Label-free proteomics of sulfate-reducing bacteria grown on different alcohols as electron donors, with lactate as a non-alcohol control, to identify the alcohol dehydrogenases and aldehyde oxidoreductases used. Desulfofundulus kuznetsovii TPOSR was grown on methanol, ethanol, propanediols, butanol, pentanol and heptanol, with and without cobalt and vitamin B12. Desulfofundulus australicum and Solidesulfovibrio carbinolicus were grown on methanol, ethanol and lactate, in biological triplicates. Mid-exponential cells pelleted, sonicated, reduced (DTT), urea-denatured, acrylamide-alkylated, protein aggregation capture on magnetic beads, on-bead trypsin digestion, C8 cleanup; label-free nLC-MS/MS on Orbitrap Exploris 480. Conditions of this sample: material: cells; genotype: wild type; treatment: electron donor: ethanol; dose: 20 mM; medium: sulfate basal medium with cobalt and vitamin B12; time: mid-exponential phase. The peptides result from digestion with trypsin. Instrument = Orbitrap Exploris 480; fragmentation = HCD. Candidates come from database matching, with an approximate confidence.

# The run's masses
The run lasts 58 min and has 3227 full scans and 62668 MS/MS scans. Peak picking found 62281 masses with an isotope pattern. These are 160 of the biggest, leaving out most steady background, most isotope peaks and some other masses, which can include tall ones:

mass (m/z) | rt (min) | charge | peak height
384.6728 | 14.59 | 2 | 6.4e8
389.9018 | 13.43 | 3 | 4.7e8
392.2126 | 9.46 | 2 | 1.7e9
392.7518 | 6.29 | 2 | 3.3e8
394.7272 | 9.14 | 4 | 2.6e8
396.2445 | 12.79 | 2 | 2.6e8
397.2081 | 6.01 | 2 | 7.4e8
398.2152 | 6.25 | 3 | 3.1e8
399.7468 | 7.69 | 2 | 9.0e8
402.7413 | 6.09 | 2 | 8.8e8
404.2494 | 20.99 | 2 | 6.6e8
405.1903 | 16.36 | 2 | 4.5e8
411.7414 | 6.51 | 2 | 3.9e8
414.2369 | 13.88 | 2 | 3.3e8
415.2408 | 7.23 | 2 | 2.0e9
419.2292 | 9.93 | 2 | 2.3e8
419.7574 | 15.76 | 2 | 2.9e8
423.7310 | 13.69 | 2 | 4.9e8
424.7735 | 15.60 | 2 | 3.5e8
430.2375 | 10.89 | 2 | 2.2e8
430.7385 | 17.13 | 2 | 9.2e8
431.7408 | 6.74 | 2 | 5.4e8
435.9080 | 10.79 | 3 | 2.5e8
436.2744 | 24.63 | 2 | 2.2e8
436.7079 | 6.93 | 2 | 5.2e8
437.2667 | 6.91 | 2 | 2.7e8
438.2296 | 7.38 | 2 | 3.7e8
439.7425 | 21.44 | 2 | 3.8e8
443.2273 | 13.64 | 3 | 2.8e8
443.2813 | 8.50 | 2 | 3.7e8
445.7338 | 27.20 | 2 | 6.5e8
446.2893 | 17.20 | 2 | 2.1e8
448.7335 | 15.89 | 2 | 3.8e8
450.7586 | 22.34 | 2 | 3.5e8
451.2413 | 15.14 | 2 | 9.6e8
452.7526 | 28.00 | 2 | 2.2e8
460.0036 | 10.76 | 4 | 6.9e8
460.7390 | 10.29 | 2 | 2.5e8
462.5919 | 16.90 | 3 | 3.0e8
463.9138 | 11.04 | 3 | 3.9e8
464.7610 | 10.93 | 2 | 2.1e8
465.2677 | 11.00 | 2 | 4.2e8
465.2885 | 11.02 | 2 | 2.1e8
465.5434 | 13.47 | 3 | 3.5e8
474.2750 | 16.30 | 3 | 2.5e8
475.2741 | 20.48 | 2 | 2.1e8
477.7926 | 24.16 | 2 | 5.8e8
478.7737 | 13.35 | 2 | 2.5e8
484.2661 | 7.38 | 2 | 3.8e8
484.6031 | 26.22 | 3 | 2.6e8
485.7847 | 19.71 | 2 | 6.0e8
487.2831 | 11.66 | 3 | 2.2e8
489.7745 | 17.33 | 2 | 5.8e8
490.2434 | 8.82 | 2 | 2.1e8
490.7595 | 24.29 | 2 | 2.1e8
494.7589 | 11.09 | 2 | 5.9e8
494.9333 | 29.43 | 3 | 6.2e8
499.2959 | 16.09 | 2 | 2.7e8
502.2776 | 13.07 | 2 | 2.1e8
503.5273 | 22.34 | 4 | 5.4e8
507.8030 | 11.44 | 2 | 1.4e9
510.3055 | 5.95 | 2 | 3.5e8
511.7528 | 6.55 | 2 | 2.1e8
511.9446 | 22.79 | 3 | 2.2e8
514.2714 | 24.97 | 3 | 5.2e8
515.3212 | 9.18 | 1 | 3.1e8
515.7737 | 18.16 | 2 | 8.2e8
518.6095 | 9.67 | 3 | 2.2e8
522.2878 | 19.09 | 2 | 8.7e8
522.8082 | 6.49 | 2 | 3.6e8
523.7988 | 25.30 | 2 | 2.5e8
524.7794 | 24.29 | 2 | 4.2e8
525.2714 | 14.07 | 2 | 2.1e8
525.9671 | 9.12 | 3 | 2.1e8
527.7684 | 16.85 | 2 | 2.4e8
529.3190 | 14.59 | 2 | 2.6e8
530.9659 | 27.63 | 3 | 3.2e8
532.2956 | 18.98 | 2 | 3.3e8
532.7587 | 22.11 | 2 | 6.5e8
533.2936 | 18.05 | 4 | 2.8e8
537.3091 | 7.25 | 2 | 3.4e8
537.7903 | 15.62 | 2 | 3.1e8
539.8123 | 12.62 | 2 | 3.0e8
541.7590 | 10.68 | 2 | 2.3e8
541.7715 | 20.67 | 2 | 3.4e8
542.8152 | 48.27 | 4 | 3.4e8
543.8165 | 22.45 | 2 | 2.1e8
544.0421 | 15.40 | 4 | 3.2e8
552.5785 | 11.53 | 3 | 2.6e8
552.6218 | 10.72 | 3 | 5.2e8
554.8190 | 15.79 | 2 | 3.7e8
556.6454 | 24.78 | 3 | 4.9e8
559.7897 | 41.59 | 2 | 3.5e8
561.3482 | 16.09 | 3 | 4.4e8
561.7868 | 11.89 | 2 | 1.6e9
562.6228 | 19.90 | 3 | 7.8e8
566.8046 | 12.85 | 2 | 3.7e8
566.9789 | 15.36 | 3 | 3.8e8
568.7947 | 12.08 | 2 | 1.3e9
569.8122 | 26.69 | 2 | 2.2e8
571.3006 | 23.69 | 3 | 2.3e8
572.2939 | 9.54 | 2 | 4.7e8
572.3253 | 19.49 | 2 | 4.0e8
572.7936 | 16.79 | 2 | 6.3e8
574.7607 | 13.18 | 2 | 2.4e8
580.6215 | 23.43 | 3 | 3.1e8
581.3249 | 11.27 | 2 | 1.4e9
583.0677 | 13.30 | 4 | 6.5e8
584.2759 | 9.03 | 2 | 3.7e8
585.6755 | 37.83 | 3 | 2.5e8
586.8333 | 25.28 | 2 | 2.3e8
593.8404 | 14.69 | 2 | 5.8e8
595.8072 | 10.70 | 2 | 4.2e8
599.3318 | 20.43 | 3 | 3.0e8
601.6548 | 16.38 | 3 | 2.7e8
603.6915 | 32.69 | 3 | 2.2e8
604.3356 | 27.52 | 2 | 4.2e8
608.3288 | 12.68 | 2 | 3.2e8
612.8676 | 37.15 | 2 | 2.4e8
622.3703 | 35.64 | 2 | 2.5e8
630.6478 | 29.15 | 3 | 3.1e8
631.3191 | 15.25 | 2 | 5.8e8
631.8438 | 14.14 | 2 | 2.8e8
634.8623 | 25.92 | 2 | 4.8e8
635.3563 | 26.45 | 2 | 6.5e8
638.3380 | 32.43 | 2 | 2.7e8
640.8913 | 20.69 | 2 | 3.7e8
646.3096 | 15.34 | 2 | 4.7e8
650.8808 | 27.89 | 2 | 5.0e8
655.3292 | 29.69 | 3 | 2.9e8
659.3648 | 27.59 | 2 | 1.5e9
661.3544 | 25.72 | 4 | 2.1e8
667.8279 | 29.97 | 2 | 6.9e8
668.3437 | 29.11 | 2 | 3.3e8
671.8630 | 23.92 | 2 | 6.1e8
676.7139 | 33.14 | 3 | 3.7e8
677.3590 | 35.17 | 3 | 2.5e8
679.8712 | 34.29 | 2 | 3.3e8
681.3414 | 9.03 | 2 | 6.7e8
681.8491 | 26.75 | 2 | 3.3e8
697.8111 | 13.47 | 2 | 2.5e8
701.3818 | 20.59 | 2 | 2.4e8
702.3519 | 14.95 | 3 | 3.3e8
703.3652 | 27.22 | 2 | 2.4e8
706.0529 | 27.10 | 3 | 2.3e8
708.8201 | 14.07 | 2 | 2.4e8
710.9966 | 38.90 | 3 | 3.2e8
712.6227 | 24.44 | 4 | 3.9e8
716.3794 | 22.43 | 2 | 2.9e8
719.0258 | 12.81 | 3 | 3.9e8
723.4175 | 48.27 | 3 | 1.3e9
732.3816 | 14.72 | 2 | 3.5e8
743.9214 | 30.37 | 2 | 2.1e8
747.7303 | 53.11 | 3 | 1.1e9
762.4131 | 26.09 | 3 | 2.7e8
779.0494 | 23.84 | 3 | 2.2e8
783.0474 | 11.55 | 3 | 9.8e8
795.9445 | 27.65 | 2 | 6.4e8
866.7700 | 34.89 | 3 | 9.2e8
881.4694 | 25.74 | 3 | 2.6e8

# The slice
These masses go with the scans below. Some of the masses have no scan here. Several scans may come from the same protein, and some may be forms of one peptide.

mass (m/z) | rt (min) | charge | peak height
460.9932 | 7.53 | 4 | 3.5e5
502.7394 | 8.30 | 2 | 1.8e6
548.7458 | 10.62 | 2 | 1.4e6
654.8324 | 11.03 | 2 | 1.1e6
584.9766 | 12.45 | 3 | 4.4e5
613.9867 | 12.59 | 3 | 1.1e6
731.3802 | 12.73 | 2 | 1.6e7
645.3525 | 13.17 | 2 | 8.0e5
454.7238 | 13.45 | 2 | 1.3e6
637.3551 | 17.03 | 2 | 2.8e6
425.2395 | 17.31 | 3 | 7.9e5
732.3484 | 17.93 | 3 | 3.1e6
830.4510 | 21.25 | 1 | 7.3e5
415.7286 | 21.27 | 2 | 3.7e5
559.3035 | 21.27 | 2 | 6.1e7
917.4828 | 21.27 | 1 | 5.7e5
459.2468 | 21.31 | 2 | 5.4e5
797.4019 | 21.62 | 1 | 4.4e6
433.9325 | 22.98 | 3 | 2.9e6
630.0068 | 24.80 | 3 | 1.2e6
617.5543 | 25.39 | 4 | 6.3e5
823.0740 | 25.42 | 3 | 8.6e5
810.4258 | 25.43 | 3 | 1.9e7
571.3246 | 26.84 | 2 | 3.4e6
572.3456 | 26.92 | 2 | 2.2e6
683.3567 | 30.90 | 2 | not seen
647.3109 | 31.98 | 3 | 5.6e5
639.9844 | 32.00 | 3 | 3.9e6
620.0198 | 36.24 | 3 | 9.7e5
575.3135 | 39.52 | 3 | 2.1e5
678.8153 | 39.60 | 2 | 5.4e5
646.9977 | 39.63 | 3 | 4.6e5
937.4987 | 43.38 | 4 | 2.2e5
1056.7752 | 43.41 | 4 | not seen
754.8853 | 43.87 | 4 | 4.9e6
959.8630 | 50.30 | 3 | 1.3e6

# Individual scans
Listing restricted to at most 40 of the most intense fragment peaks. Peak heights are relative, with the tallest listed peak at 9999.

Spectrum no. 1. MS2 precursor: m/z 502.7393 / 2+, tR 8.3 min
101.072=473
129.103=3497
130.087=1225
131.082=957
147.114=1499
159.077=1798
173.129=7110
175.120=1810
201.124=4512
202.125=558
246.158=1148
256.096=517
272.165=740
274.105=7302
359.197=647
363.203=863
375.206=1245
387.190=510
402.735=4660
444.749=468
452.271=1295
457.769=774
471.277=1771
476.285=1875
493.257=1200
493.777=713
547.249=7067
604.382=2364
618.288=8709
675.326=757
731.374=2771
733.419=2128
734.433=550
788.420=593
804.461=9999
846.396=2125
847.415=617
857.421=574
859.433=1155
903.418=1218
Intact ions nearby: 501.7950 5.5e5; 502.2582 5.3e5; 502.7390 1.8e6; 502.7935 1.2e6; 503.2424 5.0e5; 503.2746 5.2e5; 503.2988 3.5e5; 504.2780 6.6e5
Assignment: TGDLAGDEAR - 99%
Peak assignments:
a2 131.082
b2 159.077
y1 175.120
y2 246.158
b3-H2O 256.096
b3 274.105
a4 359.197
y3 375.206
b4 387.190
y5 547.249
y6 618.288
y7 731.374
y8 846.396
y9 903.418
Further peaks fit a co-eluting peptide: TVAEKLTSR [z=2] - b2 201.124, b3 272.165, y3 363.203, y4 476.285, y5 604.382, y7 804.461

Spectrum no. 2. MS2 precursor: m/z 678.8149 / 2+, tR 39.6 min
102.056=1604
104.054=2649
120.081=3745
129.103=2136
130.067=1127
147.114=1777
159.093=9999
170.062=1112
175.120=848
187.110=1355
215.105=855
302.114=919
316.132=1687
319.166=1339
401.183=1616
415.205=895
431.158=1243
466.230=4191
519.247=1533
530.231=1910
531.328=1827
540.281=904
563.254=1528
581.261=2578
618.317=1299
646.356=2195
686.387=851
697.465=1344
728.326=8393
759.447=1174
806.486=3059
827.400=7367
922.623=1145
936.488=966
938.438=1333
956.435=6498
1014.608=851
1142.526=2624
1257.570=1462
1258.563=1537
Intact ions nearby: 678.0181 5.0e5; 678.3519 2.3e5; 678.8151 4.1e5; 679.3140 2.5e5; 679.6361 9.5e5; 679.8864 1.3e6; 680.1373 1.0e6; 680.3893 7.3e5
Assignment: VDWEVFDFGDK - 99%
Peak assignments:
imm E 102.056
imm F 120.081
y1-H2O 129.103
y1 147.114
imm W 159.093
a2 187.110
b2 215.105
DW internal 302.114
WE internal 316.132
y3 319.166
b3 401.183
DWE internal 431.158
y4 466.230
b4 530.231
y5-H2O 563.254
y5 581.261
y6 728.326
y7 827.400
y8-H2O 938.438
y8 956.435
y9 1142.526
y10 1257.570
y10 isotope 1258.563

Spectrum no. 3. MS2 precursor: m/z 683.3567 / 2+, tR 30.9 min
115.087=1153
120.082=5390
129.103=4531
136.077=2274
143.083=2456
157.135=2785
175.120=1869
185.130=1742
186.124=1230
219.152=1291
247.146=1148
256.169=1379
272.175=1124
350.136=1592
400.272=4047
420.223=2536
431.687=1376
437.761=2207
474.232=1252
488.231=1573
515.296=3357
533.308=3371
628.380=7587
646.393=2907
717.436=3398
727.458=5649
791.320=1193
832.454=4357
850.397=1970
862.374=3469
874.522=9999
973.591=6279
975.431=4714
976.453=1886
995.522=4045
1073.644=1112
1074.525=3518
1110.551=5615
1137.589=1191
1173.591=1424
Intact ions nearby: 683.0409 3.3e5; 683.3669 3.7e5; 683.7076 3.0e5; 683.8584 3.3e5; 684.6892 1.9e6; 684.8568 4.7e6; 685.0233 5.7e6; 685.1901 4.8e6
Assignment: AALDYDALLTSGR - 99%
Peak assignments:
a2 115.087
imm Y 136.077
b2 143.083
y1 175.120
b3 256.169
YDA internal 350.136
y4 420.223
y5-H2O 515.296
y5 533.308
y6-H2O 628.380
y6 646.393
y7 717.436
y8 832.454
y9 995.522
y10 1110.551
b12-H2O 1173.591
Further peaks fit a co-eluting peptide: ALGKDM[Oxidation]DDLVVFVLDKPR [z=3] - b2 185.130, y2 272.175, y3 400.272, y7 874.522, y8 973.591, b10 1074.525

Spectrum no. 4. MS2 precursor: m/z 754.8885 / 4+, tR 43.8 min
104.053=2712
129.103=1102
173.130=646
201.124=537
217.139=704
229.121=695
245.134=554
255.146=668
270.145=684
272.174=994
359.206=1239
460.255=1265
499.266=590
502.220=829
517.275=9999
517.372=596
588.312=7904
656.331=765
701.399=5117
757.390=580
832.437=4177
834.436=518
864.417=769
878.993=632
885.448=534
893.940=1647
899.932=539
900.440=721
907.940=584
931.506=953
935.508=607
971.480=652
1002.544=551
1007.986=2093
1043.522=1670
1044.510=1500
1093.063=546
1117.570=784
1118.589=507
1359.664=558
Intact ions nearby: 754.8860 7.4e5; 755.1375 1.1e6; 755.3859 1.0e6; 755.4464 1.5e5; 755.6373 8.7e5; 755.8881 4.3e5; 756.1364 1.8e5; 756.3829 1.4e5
Assignment: LSSPDGVAMIKADVESGEIDAVMLAGTSPR - 99%
Peak assignments:
imm M 104.053
a2 173.130
b2 201.124
MI-CO internal 217.139
VE internal 229.121
MI internal 245.134
y2-NH3 255.146
b3-H2O 270.145
y2 272.174
y3 359.206
y4 460.255
y5-H2O 499.266
y5 517.275
y6 588.312
b7 656.331
y7 701.399
b15^2+ 757.390
y8 832.437
b18^2+ 893.940
y9 931.506
b10 971.480
y10 1002.544
b20^2+ 1007.986
b21^2+ 1043.522
b22^2+ 1093.063
y11 1117.570

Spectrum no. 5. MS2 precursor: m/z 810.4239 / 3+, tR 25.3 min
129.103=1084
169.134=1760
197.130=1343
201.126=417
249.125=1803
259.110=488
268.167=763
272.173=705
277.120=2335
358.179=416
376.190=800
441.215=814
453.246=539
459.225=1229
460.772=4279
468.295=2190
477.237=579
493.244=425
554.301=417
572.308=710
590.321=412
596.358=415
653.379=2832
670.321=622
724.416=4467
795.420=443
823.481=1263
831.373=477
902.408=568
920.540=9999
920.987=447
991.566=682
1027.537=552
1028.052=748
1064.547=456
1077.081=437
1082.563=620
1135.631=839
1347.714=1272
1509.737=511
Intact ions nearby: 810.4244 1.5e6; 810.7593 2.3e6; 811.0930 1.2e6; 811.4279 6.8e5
Assignment: EFVTLSYKNPDGSAPVAGQPVPR - 99%
Peak assignments:
PV-CO internal 169.134
PV internal 197.130
VT internal 201.126
a2 249.125
b2-H2O 259.110
APV internal 268.167
y2 272.173
b2 277.120
b3-H2O 358.179
b3 376.190
PVAGQ internal 453.246
b4-H2O 459.225
y9^2+ 460.772
y4 468.295
b4 477.237
SYKN internal 493.244
b5-H2O 572.308
b5 590.321
y5 596.358
y6 653.379
y7 724.416
y16^2+ 795.420
y8 823.481
y9 920.540
y10 991.566
y20^2+ 1027.537
b9-H2O 1064.547
y21^2+ 1077.081
b9 1082.563
y12 1135.631
y14 1347.714
b14 1509.737

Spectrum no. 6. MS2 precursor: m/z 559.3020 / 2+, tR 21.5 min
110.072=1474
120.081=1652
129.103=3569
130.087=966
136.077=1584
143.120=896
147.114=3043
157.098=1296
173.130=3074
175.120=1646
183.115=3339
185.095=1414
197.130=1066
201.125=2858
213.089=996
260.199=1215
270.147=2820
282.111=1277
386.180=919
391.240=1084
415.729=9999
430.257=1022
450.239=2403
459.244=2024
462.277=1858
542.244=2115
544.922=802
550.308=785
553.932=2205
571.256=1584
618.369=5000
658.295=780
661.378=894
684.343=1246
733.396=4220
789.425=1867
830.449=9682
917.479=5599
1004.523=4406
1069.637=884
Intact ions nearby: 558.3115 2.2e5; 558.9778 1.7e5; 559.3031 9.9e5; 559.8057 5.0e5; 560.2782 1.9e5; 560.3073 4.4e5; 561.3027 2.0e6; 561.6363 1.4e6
Assignment: LSSPDGVAMIK - 99%
Peak assignments:
y1-H2O 129.103
y1-NH3 130.087
y1 147.114
GV internal 157.098
a2 173.130
b2-H2O 183.115
SP internal 185.095
b2 201.125
PD internal 213.089
y2 260.199
b3-H2O 270.147
y3 391.240
y8^2+ 415.729
y9-H2O^2+ 450.239
y9^2+ 459.244
y4 462.277
PDGVAM internal 571.256
y6 618.369
y7 733.396
y8 830.449
y9 917.479
y10 1004.523

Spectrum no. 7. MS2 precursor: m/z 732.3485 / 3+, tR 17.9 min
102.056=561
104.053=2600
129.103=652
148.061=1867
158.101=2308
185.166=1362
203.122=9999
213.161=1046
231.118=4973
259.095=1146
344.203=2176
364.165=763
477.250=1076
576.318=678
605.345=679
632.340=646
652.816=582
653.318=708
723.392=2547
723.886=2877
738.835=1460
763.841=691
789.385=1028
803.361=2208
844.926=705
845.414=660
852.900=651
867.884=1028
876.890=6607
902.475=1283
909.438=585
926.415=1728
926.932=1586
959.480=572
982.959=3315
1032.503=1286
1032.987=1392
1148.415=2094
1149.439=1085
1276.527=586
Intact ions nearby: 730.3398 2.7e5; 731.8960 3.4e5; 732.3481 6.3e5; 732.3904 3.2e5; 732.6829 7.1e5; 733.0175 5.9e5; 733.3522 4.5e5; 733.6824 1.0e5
Assignment: MVIVPEHLKPKDEDDGDEE - 90%
Peak assignments:
imm E 102.056
imm M 104.053
y1 148.061
VI-CO internal 185.166
a2 203.122
VI internal 213.161
b2 231.118
y2-H2O 259.095
b3 344.203
PEH internal 364.165
PEHL internal 477.250
PEHLK internal 605.345
y13^2+ 763.841
y15-H2O^2+ 867.884
y15^2+ 876.890
y16^2+ 926.415
y17^2+ 982.959
y18^2+ 1032.503
y10 1148.415
y11 1276.527

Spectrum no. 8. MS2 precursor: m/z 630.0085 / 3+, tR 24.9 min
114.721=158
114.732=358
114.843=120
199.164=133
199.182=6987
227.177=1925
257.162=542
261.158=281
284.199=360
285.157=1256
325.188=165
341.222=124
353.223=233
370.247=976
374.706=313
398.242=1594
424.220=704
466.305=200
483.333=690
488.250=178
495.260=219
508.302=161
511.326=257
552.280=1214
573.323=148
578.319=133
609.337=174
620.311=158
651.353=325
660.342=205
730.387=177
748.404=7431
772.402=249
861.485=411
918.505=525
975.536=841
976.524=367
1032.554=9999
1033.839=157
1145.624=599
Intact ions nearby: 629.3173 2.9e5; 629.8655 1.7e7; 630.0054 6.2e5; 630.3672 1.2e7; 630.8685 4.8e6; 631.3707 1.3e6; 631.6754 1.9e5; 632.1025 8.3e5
Assignment: unidentified
Several fragments fit a peptide of similar m/z: IIGGGLPVGAYGGK [z=2] - b2 227.177, b3 284.199, b5 398.242, y4 424.220, b6 511.326, y6 552.280, y8 748.404, y9 861.485, y10 918.505, y12 1032.554, y13 1145.624

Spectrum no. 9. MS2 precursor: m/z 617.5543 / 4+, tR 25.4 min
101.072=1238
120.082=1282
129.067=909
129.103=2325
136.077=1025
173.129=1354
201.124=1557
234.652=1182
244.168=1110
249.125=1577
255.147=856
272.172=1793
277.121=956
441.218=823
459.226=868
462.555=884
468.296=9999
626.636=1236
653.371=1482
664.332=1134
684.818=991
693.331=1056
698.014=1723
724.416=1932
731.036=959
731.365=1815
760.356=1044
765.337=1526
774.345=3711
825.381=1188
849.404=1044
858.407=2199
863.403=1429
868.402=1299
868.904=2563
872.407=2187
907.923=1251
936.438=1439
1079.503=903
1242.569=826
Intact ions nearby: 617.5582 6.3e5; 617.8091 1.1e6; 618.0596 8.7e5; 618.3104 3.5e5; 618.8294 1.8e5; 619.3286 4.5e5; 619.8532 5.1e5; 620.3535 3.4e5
Against scan 5, the neutral mass is about 37.94 Da heavier. The peaks in common include that scan's b2, y2, y4, y6 and y7.
Assignment: EFVTLSYKNPDGSAPVAGQPVPR and a calcium ion in place of two protons (+37.947 Da), position not fixed by the fragments - 90%
Peak assignments:
imm Q 101.072
imm F 120.082
AG internal 129.067
imm Y 136.077
VT-CO internal 173.129
VT internal 201.124
y4^2+ 234.652
a2 249.125
y2-NH3 255.147
y2 272.172
b2 277.121
b4-H2O 459.226
y4 468.296
y18^3+ 626.636
y6 653.371
y19^3+ 664.332
y14-NH3^2+ 684.818
y14^2+ 693.331
y20^3+ 698.014
y7 724.416
y21^3+ 731.036
y21^3+ isotope 731.365
b14-H2O^2+ 765.337
b14^2+ 774.345
b16-H2O^2+ 863.403
b16^2+ 872.407
b17^2+ 907.923
b18^2+ 936.438

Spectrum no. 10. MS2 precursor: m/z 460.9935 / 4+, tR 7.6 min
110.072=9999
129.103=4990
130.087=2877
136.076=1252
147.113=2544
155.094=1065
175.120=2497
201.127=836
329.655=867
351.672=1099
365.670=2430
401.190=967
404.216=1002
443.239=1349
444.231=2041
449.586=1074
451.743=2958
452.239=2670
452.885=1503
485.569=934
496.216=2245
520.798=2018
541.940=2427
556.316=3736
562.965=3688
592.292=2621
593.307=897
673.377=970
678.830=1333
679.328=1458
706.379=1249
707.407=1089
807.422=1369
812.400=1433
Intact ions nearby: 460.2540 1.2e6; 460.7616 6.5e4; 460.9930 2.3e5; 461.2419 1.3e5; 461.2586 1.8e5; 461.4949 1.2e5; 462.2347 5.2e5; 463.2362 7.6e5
Assignment: HQETPHAGAGRDVPLGAK - 90%
Peak assignments:
imm H 110.072
y1-H2O 129.103
y1-NH3 130.087
y1 147.113
y2-NH3 201.127
b6^2+ 365.670
b7^2+ 401.190
b13^3+ 452.885
b4 496.216
y11^2+ 520.798
b16^3+ 541.940
y12^2+ 556.316
y14^2+ 673.377
b13^2+ 678.830
b13^2+ isotope 679.328
b16^2+ 812.400

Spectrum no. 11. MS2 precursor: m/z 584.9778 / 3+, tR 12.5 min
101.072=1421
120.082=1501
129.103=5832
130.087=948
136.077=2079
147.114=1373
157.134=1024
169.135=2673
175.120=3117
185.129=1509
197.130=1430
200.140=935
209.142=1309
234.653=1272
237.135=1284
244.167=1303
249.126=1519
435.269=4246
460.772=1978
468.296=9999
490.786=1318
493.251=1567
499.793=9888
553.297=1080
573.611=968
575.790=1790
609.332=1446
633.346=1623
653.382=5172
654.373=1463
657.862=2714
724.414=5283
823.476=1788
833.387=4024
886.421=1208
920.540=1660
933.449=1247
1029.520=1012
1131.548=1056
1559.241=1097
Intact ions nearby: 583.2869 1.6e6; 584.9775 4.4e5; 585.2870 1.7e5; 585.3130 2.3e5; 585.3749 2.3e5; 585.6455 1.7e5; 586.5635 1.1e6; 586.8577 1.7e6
Relative to scan 5, this peptide measures about 676.34 Da lighter. Recurring here: that scan's y4, y6, y7, y8, y9 and y9^2+. Shifted by that mass: scan 5's b14 to 833.387 (b8 here).
Assignment: YKNPDGSAPVAGQPVPR - 90%
Peak assignments:
imm Q 101.072
imm Y 136.077
y1 175.120
y4^2+ 234.653
y9^2+ 460.772
y4 468.296
y6 653.382
y7 724.414
y8 823.476
b8 833.387
y9 920.540
b10 1029.520

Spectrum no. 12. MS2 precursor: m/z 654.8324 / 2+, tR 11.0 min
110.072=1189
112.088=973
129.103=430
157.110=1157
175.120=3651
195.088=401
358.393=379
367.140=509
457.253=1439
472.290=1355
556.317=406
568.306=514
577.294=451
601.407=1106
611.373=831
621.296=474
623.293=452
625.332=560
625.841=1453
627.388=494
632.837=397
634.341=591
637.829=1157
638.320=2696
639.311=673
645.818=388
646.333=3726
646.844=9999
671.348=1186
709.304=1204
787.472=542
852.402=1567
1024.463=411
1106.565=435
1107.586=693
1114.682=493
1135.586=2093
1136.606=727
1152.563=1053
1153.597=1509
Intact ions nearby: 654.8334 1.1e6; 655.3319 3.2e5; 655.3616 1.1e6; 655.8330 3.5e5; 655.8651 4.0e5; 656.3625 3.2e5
Assignment: RKGDVDNAFMR - 99%
Peak assignments:
imm R-NH3 112.088
y1-H2O 157.110
y1 175.120
b4 457.253
b5 556.317
y5 638.320
precursor-H2O^2+ 645.818
b6 671.348
y7 852.402
y9 1024.463
y10 1152.563
Further peaks fit a co-eluting peptide: HGGDRADLTIVR [z=2] - b2 195.088, b4 367.140, y5 601.407, b7 709.304, y7 787.472, b11 1135.586

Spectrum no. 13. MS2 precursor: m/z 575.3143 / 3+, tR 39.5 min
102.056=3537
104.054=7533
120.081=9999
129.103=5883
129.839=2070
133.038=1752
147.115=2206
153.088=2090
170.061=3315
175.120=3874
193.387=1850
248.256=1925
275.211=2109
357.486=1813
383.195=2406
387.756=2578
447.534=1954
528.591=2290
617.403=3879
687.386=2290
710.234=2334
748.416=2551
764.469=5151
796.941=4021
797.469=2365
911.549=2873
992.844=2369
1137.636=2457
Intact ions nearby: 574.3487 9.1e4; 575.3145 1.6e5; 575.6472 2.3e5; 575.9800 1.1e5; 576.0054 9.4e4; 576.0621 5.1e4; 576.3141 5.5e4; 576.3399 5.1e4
Assignment: MPGLDGLEFFTQLKK - 99%
Peak assignments:
imm E 102.056
imm M 104.054
imm F 120.081
y1-H2O 129.103
y1 147.115
y2 275.211
PGLD internal 383.195
y5 617.403
y13^2+ 748.416
y6 764.469
y14^2+ 796.941
y7 911.549

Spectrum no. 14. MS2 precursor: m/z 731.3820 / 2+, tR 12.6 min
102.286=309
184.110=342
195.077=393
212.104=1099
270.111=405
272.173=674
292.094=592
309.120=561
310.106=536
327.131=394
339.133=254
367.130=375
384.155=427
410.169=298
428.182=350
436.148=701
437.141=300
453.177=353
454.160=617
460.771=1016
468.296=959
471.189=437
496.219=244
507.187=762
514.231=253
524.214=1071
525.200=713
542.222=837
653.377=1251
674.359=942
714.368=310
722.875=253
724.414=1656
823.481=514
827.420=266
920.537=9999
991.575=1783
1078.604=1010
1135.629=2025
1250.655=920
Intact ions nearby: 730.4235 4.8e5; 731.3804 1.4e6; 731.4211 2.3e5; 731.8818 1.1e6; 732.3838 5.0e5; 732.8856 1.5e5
Relative to scan 11, this peptide measures about 291.16 Da lighter. The peaks in common include that scan's y4, y6, y7, y8, y9 and y9^2+. Moved by the same mass: that scan's b8 to 542.222 (b6 here).
Assignment: NPDGSAPVAGQPVPR - 99%
Peak assignments:
a2 184.110
b2-NH3 195.077
b2 212.104
PDG internal 270.111
y2 272.173
b3-H2O 309.120
b3-NH3 310.106
b3 327.131
b4-NH3 367.130
b4 384.155
PDGSA internal 428.182
b5-H2O 453.177
b5-NH3 454.160
y9^2+ 460.771
y4 468.296
b5 471.189
a6 514.231
b6-H2O 524.214
b6-NH3 525.200
b6 542.222
y6 653.377
y14^2+ 674.359
y7 724.414
y8 823.481
y9 920.537
y10 991.575
y11 1078.604
y12 1135.629
y13 1250.655

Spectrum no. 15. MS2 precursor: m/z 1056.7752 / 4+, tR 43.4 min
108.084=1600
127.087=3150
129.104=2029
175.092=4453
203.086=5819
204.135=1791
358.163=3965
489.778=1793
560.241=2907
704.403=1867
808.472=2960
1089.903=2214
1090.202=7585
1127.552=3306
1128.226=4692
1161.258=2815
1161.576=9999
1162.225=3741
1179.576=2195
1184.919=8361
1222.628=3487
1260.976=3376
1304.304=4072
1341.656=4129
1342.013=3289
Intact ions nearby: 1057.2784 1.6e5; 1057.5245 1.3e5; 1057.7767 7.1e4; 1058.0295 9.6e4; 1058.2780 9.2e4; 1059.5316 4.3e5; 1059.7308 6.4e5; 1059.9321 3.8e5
Assignment: no confident match

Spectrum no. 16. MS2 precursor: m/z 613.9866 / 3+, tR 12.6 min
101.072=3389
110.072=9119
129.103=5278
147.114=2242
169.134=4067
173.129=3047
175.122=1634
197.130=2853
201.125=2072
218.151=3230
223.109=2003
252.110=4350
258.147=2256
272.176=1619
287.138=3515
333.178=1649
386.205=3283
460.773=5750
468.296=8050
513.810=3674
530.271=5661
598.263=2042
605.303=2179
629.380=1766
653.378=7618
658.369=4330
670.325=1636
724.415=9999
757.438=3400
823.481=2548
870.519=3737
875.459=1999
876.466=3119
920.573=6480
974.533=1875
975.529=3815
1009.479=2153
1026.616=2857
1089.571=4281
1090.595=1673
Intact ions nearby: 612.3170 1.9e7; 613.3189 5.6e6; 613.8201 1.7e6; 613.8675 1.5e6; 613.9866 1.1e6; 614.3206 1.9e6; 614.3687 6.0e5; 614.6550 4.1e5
Relative to scan 11, this peptide measures about 87.03 Da heavier. The peaks in common include that scan's y1, y4, y6, y7, y8 and y9^2+.
Assignment: SYKNPDGSAPVAGQPVPR - 90%
Peak assignments:
imm Q 101.072
y1 175.122
a2 223.109
y2 272.176
b5-NH3^2+ 287.138
y9^2+ 460.773
y4 468.296
y6 653.378
y7 724.415
y8 823.481

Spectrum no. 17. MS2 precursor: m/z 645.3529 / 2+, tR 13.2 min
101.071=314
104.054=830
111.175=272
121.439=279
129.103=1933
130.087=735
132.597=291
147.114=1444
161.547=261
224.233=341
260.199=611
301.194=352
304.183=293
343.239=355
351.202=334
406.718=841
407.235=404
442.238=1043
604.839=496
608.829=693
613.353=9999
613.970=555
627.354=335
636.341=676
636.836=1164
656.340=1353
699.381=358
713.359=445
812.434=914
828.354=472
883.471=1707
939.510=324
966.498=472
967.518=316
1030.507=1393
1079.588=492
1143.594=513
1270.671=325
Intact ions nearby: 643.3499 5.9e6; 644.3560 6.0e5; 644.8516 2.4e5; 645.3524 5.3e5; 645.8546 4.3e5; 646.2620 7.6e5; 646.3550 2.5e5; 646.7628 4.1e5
Assignment: RLSSPDGVAM[Oxidation]IK - 99%
Peak assignments:
imm M 104.054
y1-H2O 129.103
y1-NH3 130.087
y1 147.114
y2 260.199
b8^2+ 406.718
y3 407.235
b9^2+ 442.238
precursor-CH4SO^2+ 613.353
precursor-H2O^2+ 636.341
precursor-NH3^2+ 636.836
b6 656.340
b7 713.359
b8 812.434
b9 883.471
b10 1030.507
b11-CH4SO 1079.588
b11 1143.594

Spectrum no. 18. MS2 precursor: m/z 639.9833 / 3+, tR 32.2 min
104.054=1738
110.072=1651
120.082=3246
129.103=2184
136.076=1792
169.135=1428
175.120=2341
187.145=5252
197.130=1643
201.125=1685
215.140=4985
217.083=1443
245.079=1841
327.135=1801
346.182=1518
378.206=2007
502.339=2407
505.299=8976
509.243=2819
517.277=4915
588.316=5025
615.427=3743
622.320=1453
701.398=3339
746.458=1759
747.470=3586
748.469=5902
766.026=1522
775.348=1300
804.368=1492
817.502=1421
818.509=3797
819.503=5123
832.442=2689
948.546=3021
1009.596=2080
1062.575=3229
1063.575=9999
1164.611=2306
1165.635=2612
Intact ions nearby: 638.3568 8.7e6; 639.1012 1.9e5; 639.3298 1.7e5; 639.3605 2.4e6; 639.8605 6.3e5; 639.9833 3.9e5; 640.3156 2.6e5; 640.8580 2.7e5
Against scan 4, the neutral mass is about 1098.60 Da lighter. The peaks in common include scan 4's y5, y6, y7 and y8.
Assignment: ADVESGEIDAVMLAGTSPR - 90%
Peak assignments:
imm M 104.054
y1 175.120
y5 517.277
y6 588.316
y7 701.398
y8 832.442

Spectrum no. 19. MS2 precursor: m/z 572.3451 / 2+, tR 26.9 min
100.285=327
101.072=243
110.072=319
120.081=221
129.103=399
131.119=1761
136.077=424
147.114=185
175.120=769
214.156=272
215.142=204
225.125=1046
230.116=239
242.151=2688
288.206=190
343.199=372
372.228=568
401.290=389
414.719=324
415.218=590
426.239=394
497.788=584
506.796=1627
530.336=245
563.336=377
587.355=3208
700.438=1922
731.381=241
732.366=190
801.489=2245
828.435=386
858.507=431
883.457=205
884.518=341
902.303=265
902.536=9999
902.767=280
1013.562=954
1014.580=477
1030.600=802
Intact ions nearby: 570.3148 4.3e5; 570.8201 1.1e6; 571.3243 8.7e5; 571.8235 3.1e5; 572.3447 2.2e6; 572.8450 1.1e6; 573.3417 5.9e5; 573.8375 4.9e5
Assignment: IQTTLGEIIR - 99%
Peak assignments:
imm Q 101.072
y1 175.120
a2 214.156
TL internal 215.142
b2-NH3 225.125
QT internal 230.116
b2 242.151
y2 288.206
b3 343.199
y3 401.290
b4-H2O 426.239
y9-H2O^2+ 506.796
y4 530.336
precursor-H2O^2+ 563.336
y5 587.355
y6 700.438
y7 801.489
y8-H2O 884.518
y8 902.536
y9-NH3 1013.562
y9 1030.600

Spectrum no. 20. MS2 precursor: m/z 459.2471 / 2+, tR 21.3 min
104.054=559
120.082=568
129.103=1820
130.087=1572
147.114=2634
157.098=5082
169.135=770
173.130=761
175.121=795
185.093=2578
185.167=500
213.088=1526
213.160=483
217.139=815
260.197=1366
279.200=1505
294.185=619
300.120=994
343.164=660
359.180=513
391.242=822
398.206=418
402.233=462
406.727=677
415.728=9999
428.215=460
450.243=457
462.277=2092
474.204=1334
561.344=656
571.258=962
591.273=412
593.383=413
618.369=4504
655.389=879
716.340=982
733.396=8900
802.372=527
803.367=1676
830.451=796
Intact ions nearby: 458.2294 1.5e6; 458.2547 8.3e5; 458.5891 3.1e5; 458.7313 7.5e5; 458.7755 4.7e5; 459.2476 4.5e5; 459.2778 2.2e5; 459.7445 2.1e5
Against scan 6, this peptide measures about 200.11 Da lighter. Shared peaks include scan 6's y1, y2, y3, y4, y6, y7, y8 and y8^2+.
Assignment: SPDGVAMIK - 99%
Peak assignments:
imm M 104.054
y1-H2O 129.103
y1-NH3 130.087
y1 147.114
a2 157.098
b2 185.093
PD internal 213.088
y2 260.197
b3 300.120
DGVA internal 343.164
GVAM internal 359.180
y3 391.242
y8-H2O^2+ 406.727
y8^2+ 415.728
precursor-H2O^2+ 450.243
y4 462.277
y5 561.344
PDGVAM internal 571.258
y6 618.369
y7 733.396
y8 830.451

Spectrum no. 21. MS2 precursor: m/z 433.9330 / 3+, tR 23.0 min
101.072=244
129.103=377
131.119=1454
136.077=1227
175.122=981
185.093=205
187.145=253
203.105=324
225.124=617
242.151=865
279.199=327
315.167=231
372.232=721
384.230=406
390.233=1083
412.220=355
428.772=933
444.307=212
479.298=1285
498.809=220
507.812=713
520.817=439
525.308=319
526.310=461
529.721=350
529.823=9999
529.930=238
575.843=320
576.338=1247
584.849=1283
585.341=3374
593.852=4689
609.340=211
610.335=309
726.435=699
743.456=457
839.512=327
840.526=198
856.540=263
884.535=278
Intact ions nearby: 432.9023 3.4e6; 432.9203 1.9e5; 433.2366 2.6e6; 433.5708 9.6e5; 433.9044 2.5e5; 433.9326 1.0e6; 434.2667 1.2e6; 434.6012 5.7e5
Compared with scan 19, this peptide measures about 156.10 Da heavier. Shared peaks include scan 19's b2 and y1. Moved by the same mass: scan 19's y2 to 444.307 (y3 here), y5 to 743.456 (y6 here), y6 to 856.540 (y7 here).
Assignment: IQTTLGEIIRR - 99%
Peak assignments:
imm Q 101.072
y1 175.122
TT-H2O internal 185.093
TT internal 203.105
b2-NH3 225.124
b2 242.151
y4^2+ 279.199
y6^2+ 372.232
y7^2+ 428.772
y3 444.307
y8^2+ 479.298
y9-H2O^2+ 520.817
y9^2+ 529.823
y10-H2O^2+ 584.849
y10-NH3^2+ 585.341
y10^2+ 593.852
y6-NH3 726.435
y6 743.456
y7-NH3 839.512
y7 856.540

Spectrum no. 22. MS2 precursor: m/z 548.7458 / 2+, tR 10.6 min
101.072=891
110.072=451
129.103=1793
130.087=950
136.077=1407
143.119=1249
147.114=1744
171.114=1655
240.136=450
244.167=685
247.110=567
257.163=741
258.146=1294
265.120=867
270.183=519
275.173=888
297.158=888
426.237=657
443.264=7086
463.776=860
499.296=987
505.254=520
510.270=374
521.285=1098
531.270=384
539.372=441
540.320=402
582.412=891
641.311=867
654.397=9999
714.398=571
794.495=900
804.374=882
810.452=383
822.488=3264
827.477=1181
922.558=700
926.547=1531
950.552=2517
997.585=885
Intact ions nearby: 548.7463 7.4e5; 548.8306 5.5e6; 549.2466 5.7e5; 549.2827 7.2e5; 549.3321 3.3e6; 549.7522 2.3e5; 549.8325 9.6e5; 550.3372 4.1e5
Assignment: EYYMEHPK - 99%
Peak assignments:
imm H 110.072
y1-H2O 129.103
y1-NH3 130.087
imm Y 136.077
y1 147.114
y2 244.167
a2 265.120
y4 510.270
y5 641.311
y6 804.374
Further peaks fit a co-eluting peptide: VAVLRDPAQK [z=2] - b2 171.114, b3 270.183, y2 275.173, y4 443.264, b5 539.372, b6 654.397, y6 714.398, b8 822.488, y7 827.477, y8 926.547, b9 950.552, y9 997.585

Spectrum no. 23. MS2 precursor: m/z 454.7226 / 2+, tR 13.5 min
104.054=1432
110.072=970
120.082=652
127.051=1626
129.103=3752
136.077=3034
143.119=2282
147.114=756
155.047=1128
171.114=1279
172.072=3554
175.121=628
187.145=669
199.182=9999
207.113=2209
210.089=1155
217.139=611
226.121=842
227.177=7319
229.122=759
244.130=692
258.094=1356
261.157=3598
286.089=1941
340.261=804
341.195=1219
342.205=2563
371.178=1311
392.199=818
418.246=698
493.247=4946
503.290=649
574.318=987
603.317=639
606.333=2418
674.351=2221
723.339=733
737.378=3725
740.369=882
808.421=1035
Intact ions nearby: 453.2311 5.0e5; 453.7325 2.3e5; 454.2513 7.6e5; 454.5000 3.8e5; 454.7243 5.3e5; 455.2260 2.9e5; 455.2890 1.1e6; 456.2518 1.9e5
Assignment: GNMITMNK - 99%
Peak assignments:
imm M 104.054
y1-H2O 129.103
y1 147.114
b2-NH3 155.047
b2 172.072
y2-NH3 244.130
y2 261.157
b3-NH3 286.089
y3 392.199
y4 493.247
y5 606.333
y6 737.378

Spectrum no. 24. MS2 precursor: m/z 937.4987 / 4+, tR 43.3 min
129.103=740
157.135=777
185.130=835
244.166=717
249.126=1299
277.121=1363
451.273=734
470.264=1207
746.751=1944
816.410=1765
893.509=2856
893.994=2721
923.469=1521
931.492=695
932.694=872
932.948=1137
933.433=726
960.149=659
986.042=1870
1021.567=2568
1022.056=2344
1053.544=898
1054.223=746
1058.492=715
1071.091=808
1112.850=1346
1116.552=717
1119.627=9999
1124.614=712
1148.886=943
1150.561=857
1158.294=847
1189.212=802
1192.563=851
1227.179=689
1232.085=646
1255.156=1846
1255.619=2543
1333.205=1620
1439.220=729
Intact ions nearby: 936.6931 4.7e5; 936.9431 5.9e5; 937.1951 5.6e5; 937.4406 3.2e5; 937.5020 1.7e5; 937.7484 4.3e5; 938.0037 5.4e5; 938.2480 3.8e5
Compared with scan 9, the neutral mass is about 1279.78 Da heavier. The peaks in common include scan 9's b2. Shifted by that mass, divided by the ion's charge: that scan's y14^2+ to 1333.205 (y25^2+ here), y20^3+ to 1124.614 (y31^3+ here).
Assignment: EFVTLSYKNPDGSAPVAGQPVPRELTSLVQDYLR - 90%
Peak assignments:
a2 249.126
b2 277.121
y3 451.273
y20^3+ 746.751
y15^2+ 893.509
y17^2+ 986.042
y18^2+ 1021.567
y19^2+ 1071.091
y20^2+ 1119.627
y31^3+ 1124.614
y23^2+ 1227.179
y25^2+ 1333.205

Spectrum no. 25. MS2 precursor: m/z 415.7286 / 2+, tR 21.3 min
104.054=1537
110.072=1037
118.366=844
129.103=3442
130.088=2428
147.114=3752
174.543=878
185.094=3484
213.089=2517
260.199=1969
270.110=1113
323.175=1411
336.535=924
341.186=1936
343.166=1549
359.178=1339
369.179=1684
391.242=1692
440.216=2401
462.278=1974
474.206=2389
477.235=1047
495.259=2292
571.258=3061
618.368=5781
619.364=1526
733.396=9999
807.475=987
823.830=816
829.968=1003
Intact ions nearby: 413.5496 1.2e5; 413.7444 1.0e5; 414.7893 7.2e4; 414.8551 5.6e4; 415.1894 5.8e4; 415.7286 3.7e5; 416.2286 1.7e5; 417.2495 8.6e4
Compared with scan 20, this peptide measures about 87.04 Da lighter. The peaks in common include scan 20's y1, y2, y3, y4, y6 and y7. Moved by the same mass: that scan's b3 to 213.089 (b2 here).
Assignment: PDGVAMIK - 99%
Peak assignments:
imm M 104.054
y1-H2O 129.103
y1-NH3 130.088
y1 147.114
a2 185.094
b2 213.089
y2 260.199
b3 270.110
a4 341.186
DGVA internal 343.166
GVAM internal 359.178
b4 369.179
y3 391.242
b5 440.216
y4 462.278
b6 571.258
y6 618.368
y7 733.396

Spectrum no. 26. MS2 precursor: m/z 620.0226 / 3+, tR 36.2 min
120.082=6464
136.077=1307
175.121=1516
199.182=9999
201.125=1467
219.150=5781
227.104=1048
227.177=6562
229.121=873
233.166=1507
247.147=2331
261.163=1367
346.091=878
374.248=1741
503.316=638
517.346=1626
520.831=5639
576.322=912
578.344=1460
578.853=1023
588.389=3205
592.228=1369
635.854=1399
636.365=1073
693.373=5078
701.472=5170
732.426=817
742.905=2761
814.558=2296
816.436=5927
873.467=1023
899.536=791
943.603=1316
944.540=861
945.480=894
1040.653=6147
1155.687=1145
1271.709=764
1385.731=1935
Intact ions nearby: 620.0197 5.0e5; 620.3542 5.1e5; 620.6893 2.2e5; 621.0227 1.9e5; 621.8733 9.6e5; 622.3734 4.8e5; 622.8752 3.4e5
Assignment: ILFVDDDPEILATLKR - 99%
Peak assignments:
imm F 120.082
y1 175.121
a2 199.182
FV-CO internal 219.150
PE internal 227.104
b2 227.177
LF-CO internal 233.166
FV internal 247.147
LF internal 261.163
DDD internal 346.091
b3 374.248
y4 517.346
y9^2+ 520.831
y10^2+ 578.344
y5 588.389
y11^2+ 635.854
y12^2+ 693.373
y6 701.472
y13^2+ 742.905
y7 814.558
y14^2+ 816.436
y8 943.603
y9 1040.653
y10 1155.687
y12 1385.731

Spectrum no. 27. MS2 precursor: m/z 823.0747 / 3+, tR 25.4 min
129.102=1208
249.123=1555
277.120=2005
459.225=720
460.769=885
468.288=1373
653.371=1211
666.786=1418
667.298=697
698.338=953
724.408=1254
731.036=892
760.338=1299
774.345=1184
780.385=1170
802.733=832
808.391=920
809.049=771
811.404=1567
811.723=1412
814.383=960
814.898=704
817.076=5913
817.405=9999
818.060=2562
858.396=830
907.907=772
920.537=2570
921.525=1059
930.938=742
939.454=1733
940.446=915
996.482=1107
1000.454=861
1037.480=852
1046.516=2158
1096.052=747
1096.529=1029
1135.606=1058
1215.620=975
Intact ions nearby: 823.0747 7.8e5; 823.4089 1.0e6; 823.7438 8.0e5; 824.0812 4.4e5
Assignment: EFVTLSYKNPDGSAPVAGQPVPR and a calcium ion in place of two protons (+37.947 Da), position not fixed by the fragments - 40%
Peak assignments:
a2 249.123
b2 277.120
b4-H2O 459.225
y9^2+ 460.769
y4 468.288
y6 653.371
b11^2+ 666.786
y7 724.408
b14^2+ 774.345
y16^2+ 814.383
precursor-H2O^3+ 817.076
precursor-NH3^3+ 817.405
b17^2+ 907.907
y9 920.537
y18-NH3^2+ 930.938
y18^2+ 939.454
b19^2+ 1000.454
y20^2+ 1046.516
y21^2+ 1096.052
y12 1135.606

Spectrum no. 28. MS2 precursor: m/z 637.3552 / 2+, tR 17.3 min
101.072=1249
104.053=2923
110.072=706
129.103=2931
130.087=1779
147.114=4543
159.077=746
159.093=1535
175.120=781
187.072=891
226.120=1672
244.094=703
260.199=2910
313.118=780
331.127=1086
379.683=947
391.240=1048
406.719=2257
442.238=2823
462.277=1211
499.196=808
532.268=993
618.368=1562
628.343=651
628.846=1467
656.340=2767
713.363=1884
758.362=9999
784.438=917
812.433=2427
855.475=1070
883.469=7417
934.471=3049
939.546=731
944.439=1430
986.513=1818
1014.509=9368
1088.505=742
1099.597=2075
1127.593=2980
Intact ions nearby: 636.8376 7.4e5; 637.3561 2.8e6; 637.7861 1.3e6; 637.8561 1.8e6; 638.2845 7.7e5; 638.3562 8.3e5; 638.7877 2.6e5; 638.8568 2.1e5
Relative to scan 17, the neutral mass is about 16.00 Da lighter. Recurring here: scan 17's b6, b7, b8, b8^2+, b9, b9^2+, y1 and y2. Moved by the same mass: that scan's b10 to 1014.509, b11 to 1127.593, y3 to 391.240.
Assignment: RLSSPDGVAMIK - 99%
Peak assignments:
imm M 104.053
y1-H2O 129.103
y1-NH3 130.087
y1 147.114
y2 260.199
y3 391.240
b8^2+ 406.719
b9^2+ 442.238
y4 462.277
y6 618.368
precursor-H2O^2+ 628.343
precursor-NH3^2+ 628.846
b6 656.340
b7 713.363
a8 784.438
b8 812.433
a9 855.475
b9 883.469
a10 986.513
b10 1014.509
y11-H2O 1099.597
b11 1127.593
Further peaks fit a co-eluting peptide: DAGSWPEYGHR [z=2] - y1 175.120, b2 187.072, b3 244.094, b4 331.127, y4 532.268, y6 758.362, y7 944.439

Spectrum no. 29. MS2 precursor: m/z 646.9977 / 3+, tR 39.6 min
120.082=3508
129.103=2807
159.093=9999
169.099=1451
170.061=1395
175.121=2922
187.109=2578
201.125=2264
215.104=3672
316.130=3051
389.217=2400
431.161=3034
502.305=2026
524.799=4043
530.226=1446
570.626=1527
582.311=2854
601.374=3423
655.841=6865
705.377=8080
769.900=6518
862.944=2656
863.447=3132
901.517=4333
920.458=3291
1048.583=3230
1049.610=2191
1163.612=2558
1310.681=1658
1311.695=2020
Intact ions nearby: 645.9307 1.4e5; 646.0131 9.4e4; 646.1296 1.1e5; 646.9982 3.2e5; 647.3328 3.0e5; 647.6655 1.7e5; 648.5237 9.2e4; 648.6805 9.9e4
Relative to scan 2, this peptide measures about 582.36 Da heavier. Recurring here: scan 2's b2 and b4. Moved by the same mass: that scan's y3 to 901.517 (y8 here), y4 to 1048.583 (y9 here), y5 to 1163.612 (y10 here), y6 to 1310.681 (y11 here).
Assignment: VDWEVFDFGDKVIVDR - 99%
Peak assignments:
imm F 120.082
imm W 159.093
y1 175.121
a2 187.109
b2 215.104
WE internal 316.130
y3 389.217
DWE internal 431.161
y4 502.305
y9^2+ 524.799
b4 530.226
y10^2+ 582.311
y5 601.374
y11^2+ 655.841
y12^2+ 705.377
y13^2+ 769.900
y14^2+ 862.944
y14^2+ isotope 863.447
y8 901.517
y15^2+ 920.458
y9 1048.583
y10 1163.612
y11 1310.681
y11 isotope 1311.695

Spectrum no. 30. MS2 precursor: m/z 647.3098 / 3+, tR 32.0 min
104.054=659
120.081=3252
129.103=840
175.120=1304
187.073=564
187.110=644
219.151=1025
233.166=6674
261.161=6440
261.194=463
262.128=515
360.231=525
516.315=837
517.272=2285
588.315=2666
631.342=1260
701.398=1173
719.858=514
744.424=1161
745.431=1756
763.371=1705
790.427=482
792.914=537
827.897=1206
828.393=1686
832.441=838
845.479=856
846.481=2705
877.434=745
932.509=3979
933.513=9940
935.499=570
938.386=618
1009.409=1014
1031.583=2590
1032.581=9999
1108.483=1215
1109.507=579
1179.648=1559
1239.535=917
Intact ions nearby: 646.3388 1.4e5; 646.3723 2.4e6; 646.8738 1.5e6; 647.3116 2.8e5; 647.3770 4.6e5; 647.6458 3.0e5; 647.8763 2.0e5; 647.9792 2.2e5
Compared with scan 18, the neutral mass is about 21.98 Da heavier. Shared peaks include that scan's y1, y5, y6, y7 and y8.
Assignment: ADVESGEIDAVMLAGTSPR plus a sodium ion in place of a proton (+21.982 Da), site not determined - 90%
Peak assignments:
imm M 104.054
y1 175.120
b2 187.073
y5 517.272
y6 588.315
y7 701.398
y14^2+ 719.858
y15^2+ 763.371
y16^2+ 827.897
y16^2+ isotope 828.393
y8 832.441
y17^2+ 877.434
b9 938.386
b10 1009.409
b11 1108.483
b12 1239.535

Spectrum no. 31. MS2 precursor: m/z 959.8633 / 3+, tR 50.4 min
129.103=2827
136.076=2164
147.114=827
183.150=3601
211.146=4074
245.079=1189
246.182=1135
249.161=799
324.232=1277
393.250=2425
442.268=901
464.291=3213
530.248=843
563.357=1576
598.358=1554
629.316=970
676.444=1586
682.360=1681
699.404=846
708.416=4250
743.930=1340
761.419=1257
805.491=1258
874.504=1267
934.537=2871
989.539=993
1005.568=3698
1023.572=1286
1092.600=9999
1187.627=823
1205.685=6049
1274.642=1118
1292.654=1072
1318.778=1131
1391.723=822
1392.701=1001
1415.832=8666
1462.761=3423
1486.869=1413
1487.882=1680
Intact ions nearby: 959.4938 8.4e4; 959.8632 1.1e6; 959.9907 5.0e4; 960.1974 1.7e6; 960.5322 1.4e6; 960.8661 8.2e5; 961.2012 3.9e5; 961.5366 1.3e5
Assignment: AEKIGVYIDESSVAPLLSAEELVAFVK - 99%
Peak assignments:
y1-H2O 129.103
imm Y 136.076
y1 147.114
PL-CO internal 183.150
PL internal 211.146
DE internal 245.079
y2 246.182
PLL internal 324.232
y3 393.250
b4 442.268
y4 464.291
y5 563.357
b6 598.358
y6 676.444
y13-H2O^2+ 699.404
y13^2+ 708.416
y14^2+ 743.930
b7 761.419
y7 805.491
b8 874.504
y8 934.537
b9 989.539
y9 1005.568
y10 1092.600
y11 1205.685
b12-H2O 1274.642
b12 1292.654
y12 1318.778
b13 1391.723
y13 1415.832
b14 1462.761
y14 1486.869
y14 isotope 1487.882

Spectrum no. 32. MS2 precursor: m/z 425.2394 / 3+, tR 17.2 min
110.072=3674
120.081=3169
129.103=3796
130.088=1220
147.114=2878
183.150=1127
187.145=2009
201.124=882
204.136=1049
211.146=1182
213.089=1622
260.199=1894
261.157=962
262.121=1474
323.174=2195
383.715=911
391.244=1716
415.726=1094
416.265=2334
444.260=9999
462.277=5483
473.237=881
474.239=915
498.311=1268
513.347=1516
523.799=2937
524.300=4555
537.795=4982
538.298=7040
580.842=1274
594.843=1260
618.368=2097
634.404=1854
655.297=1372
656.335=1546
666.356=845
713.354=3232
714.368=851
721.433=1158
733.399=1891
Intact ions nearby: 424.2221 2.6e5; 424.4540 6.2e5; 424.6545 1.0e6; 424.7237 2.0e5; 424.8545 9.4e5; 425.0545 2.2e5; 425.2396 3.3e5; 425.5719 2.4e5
Same neutral mass as scan 28, in a different charge state and at about the same time. Recurring here: scan 28's b6, b7, y1, y2, y3, y4 and y6.
Assignment: RLSSPDGVAMIK - 99%
Peak assignments:
y1-H2O 129.103
y1-NH3 130.088
y1 147.114
y2 260.199
y3 391.244
y8^2+ 415.726
a4 416.265
b4 444.260
y4 462.277
y6 618.368
b6 656.335
b7 713.354
y7 733.399

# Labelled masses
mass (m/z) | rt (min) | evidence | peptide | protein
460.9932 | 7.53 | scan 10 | HQETPHAGAGRDVPLGAK | Histidine kinase (A0A4P6HUE2)
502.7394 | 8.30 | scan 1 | TGDLAGDEAR | Histidine kinase (A0A4P6HUE2)
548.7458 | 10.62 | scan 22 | EYYMEHPK | Phosphohydrolase (A0A4P6HMA4)
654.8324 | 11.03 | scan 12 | RKGDVDNAFMR | 4Fe-4S ferredoxin-type domain-containing protein (A0A4P6HQF7)
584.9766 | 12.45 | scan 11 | YKNPDGSAPVAGQPVPR | Heterodisulfide reductase subunit A (A0A4P6HU23)
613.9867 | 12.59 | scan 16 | SYKNPDGSAPVAGQPVPR | Heterodisulfide reductase subunit A (A0A4P6HU23)
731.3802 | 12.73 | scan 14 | NPDGSAPVAGQPVPR | Heterodisulfide reductase subunit A (A0A4P6HU23)
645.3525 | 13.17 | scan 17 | RLSSPDGVAM[Oxidation]IK | Heterodisulfide reductase subunit A (A0A4P6HU23)
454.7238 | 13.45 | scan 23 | GNMITMNK | Phosphohydrolase (A0A4P6HMA4)
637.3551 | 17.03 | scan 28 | RLSSPDGVAMIK | Heterodisulfide reductase subunit A (A0A4P6HU23)
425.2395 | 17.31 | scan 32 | RLSSPDGVAMIK | Heterodisulfide reductase subunit A (A0A4P6HU23)
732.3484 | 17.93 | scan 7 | MVIVPEHLKPKDEDDGDEE | 4Fe-4S ferredoxin-type domain-containing protein (A0A4P6HQF7)
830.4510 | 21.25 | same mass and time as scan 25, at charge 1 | PDGVAMIK | Heterodisulfide reductase subunit A (A0A4P6HU23)
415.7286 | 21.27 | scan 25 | PDGVAMIK | Heterodisulfide reductase subunit A (A0A4P6HU23)
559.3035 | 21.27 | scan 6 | LSSPDGVAMIK | Heterodisulfide reductase subunit A (A0A4P6HU23)
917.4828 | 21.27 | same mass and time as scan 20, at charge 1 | SPDGVAMIK | Heterodisulfide reductase subunit A (A0A4P6HU23)
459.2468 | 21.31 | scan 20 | SPDGVAMIK | Heterodisulfide reductase subunit A (A0A4P6HU23)
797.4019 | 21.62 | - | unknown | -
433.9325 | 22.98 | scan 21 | IQTTLGEIIRR | 4Fe-4S ferredoxin-type domain-containing protein (A0A4P6HQF7)
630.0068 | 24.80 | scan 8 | unknown | -
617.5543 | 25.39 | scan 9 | EFVTLSYKNPDGSAPVAGQPVPR with a calcium ion in place of two protons (+37.947 Da) (unlocalised) | Heterodisulfide reductase subunit A (A0A4P6HU23)
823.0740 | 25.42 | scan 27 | EFVTLSYKNPDGSAPVAGQPVPR and a calcium ion in place of two protons (+37.947 Da), position not fixed by the fragments (only a guess) | Heterodisulfide reductase subunit A (A0A4P6HU23), if the peptide is right
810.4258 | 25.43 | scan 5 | EFVTLSYKNPDGSAPVAGQPVPR | Heterodisulfide reductase subunit A (A0A4P6HU23)
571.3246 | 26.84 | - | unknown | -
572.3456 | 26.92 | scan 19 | IQTTLGEIIR | 4Fe-4S ferredoxin-type domain-containing protein (A0A4P6HQF7)
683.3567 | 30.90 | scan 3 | AALDYDALLTSGR | Histidine kinase (A0A4P6HUE2)
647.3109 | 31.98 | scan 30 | ADVESGEIDAVMLAGTSPR with a sodium ion in place of a proton (+21.982 Da) (unlocalised) | Heterodisulfide reductase subunit A (A0A4P6HU23)
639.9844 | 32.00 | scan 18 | ADVESGEIDAVMLAGTSPR | Heterodisulfide reductase subunit A (A0A4P6HU23)
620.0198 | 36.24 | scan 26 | ILFVDDDPEILATLKR | Histidine kinase (A0A4P6HUE2)
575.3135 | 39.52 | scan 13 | MPGLDGLEFFTQLKK | Histidine kinase (A0A4P6HUE2)
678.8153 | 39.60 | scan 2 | VDWEVFDFGDK | Heterodisulfide reductase subunit A (A0A4P6HU23)
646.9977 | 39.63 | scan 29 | VDWEVFDFGDKVIVDR | Heterodisulfide reductase subunit A (A0A4P6HU23)
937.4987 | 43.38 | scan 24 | EFVTLSYKNPDGSAPVAGQPVPRELTSLVQDYLR | Heterodisulfide reductase subunit A (A0A4P6HU23)
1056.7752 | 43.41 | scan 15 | unknown | -
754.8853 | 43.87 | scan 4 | LSSPDGVAMIKADVESGEIDAVMLAGTSPR | Heterodisulfide reductase subunit A (A0A4P6HU23)
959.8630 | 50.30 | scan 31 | AEKIGVYIDESSVAPLLSAEELVAFVK | Heterodisulfide reductase subunit A (A0A4P6HU23)

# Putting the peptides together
- Scans 1, 3, 10, 13 and 26: 5 peptides of Histidine kinase (C3Y92_18390, A0A4P6HUE2, Solidesulfovibrio carbinolicus). These scans cover residues 7-22, 58-72, 207-216, 244-261 and 265-277 of its 399 residues.
- Scans 2, 4, 5, 6, 9, 11, 14, 16, 17, 18, 20, 24, 25, 28, 29, 30, 31 and 32: 14 peptides of Heterodisulfide reductase subunit A (C3Y92_17695, A0A4P6HU23, Solidesulfovibrio carbinolicus). These scans cover residues 2-28, 43-89 and 94-127 of its 763 residues. Scan 27 may belong here too.
- Scans 7, 12, 19 and 21: 4 peptides of 4Fe-4S ferredoxin-type domain-containing protein (C3Y92_14620, A0A4P6HQF7, Solidesulfovibrio carbinolicus). These scans cover residues 91-111 and 451-469 of its 469 residues.
- Scans 22 and 23: 2 peptides of Phosphohydrolase (C3Y92_11695, A0A4P6HMA4, Solidesulfovibrio carbinolicus). These scans cover residues 225-232 and 236-243 of its 428 residues.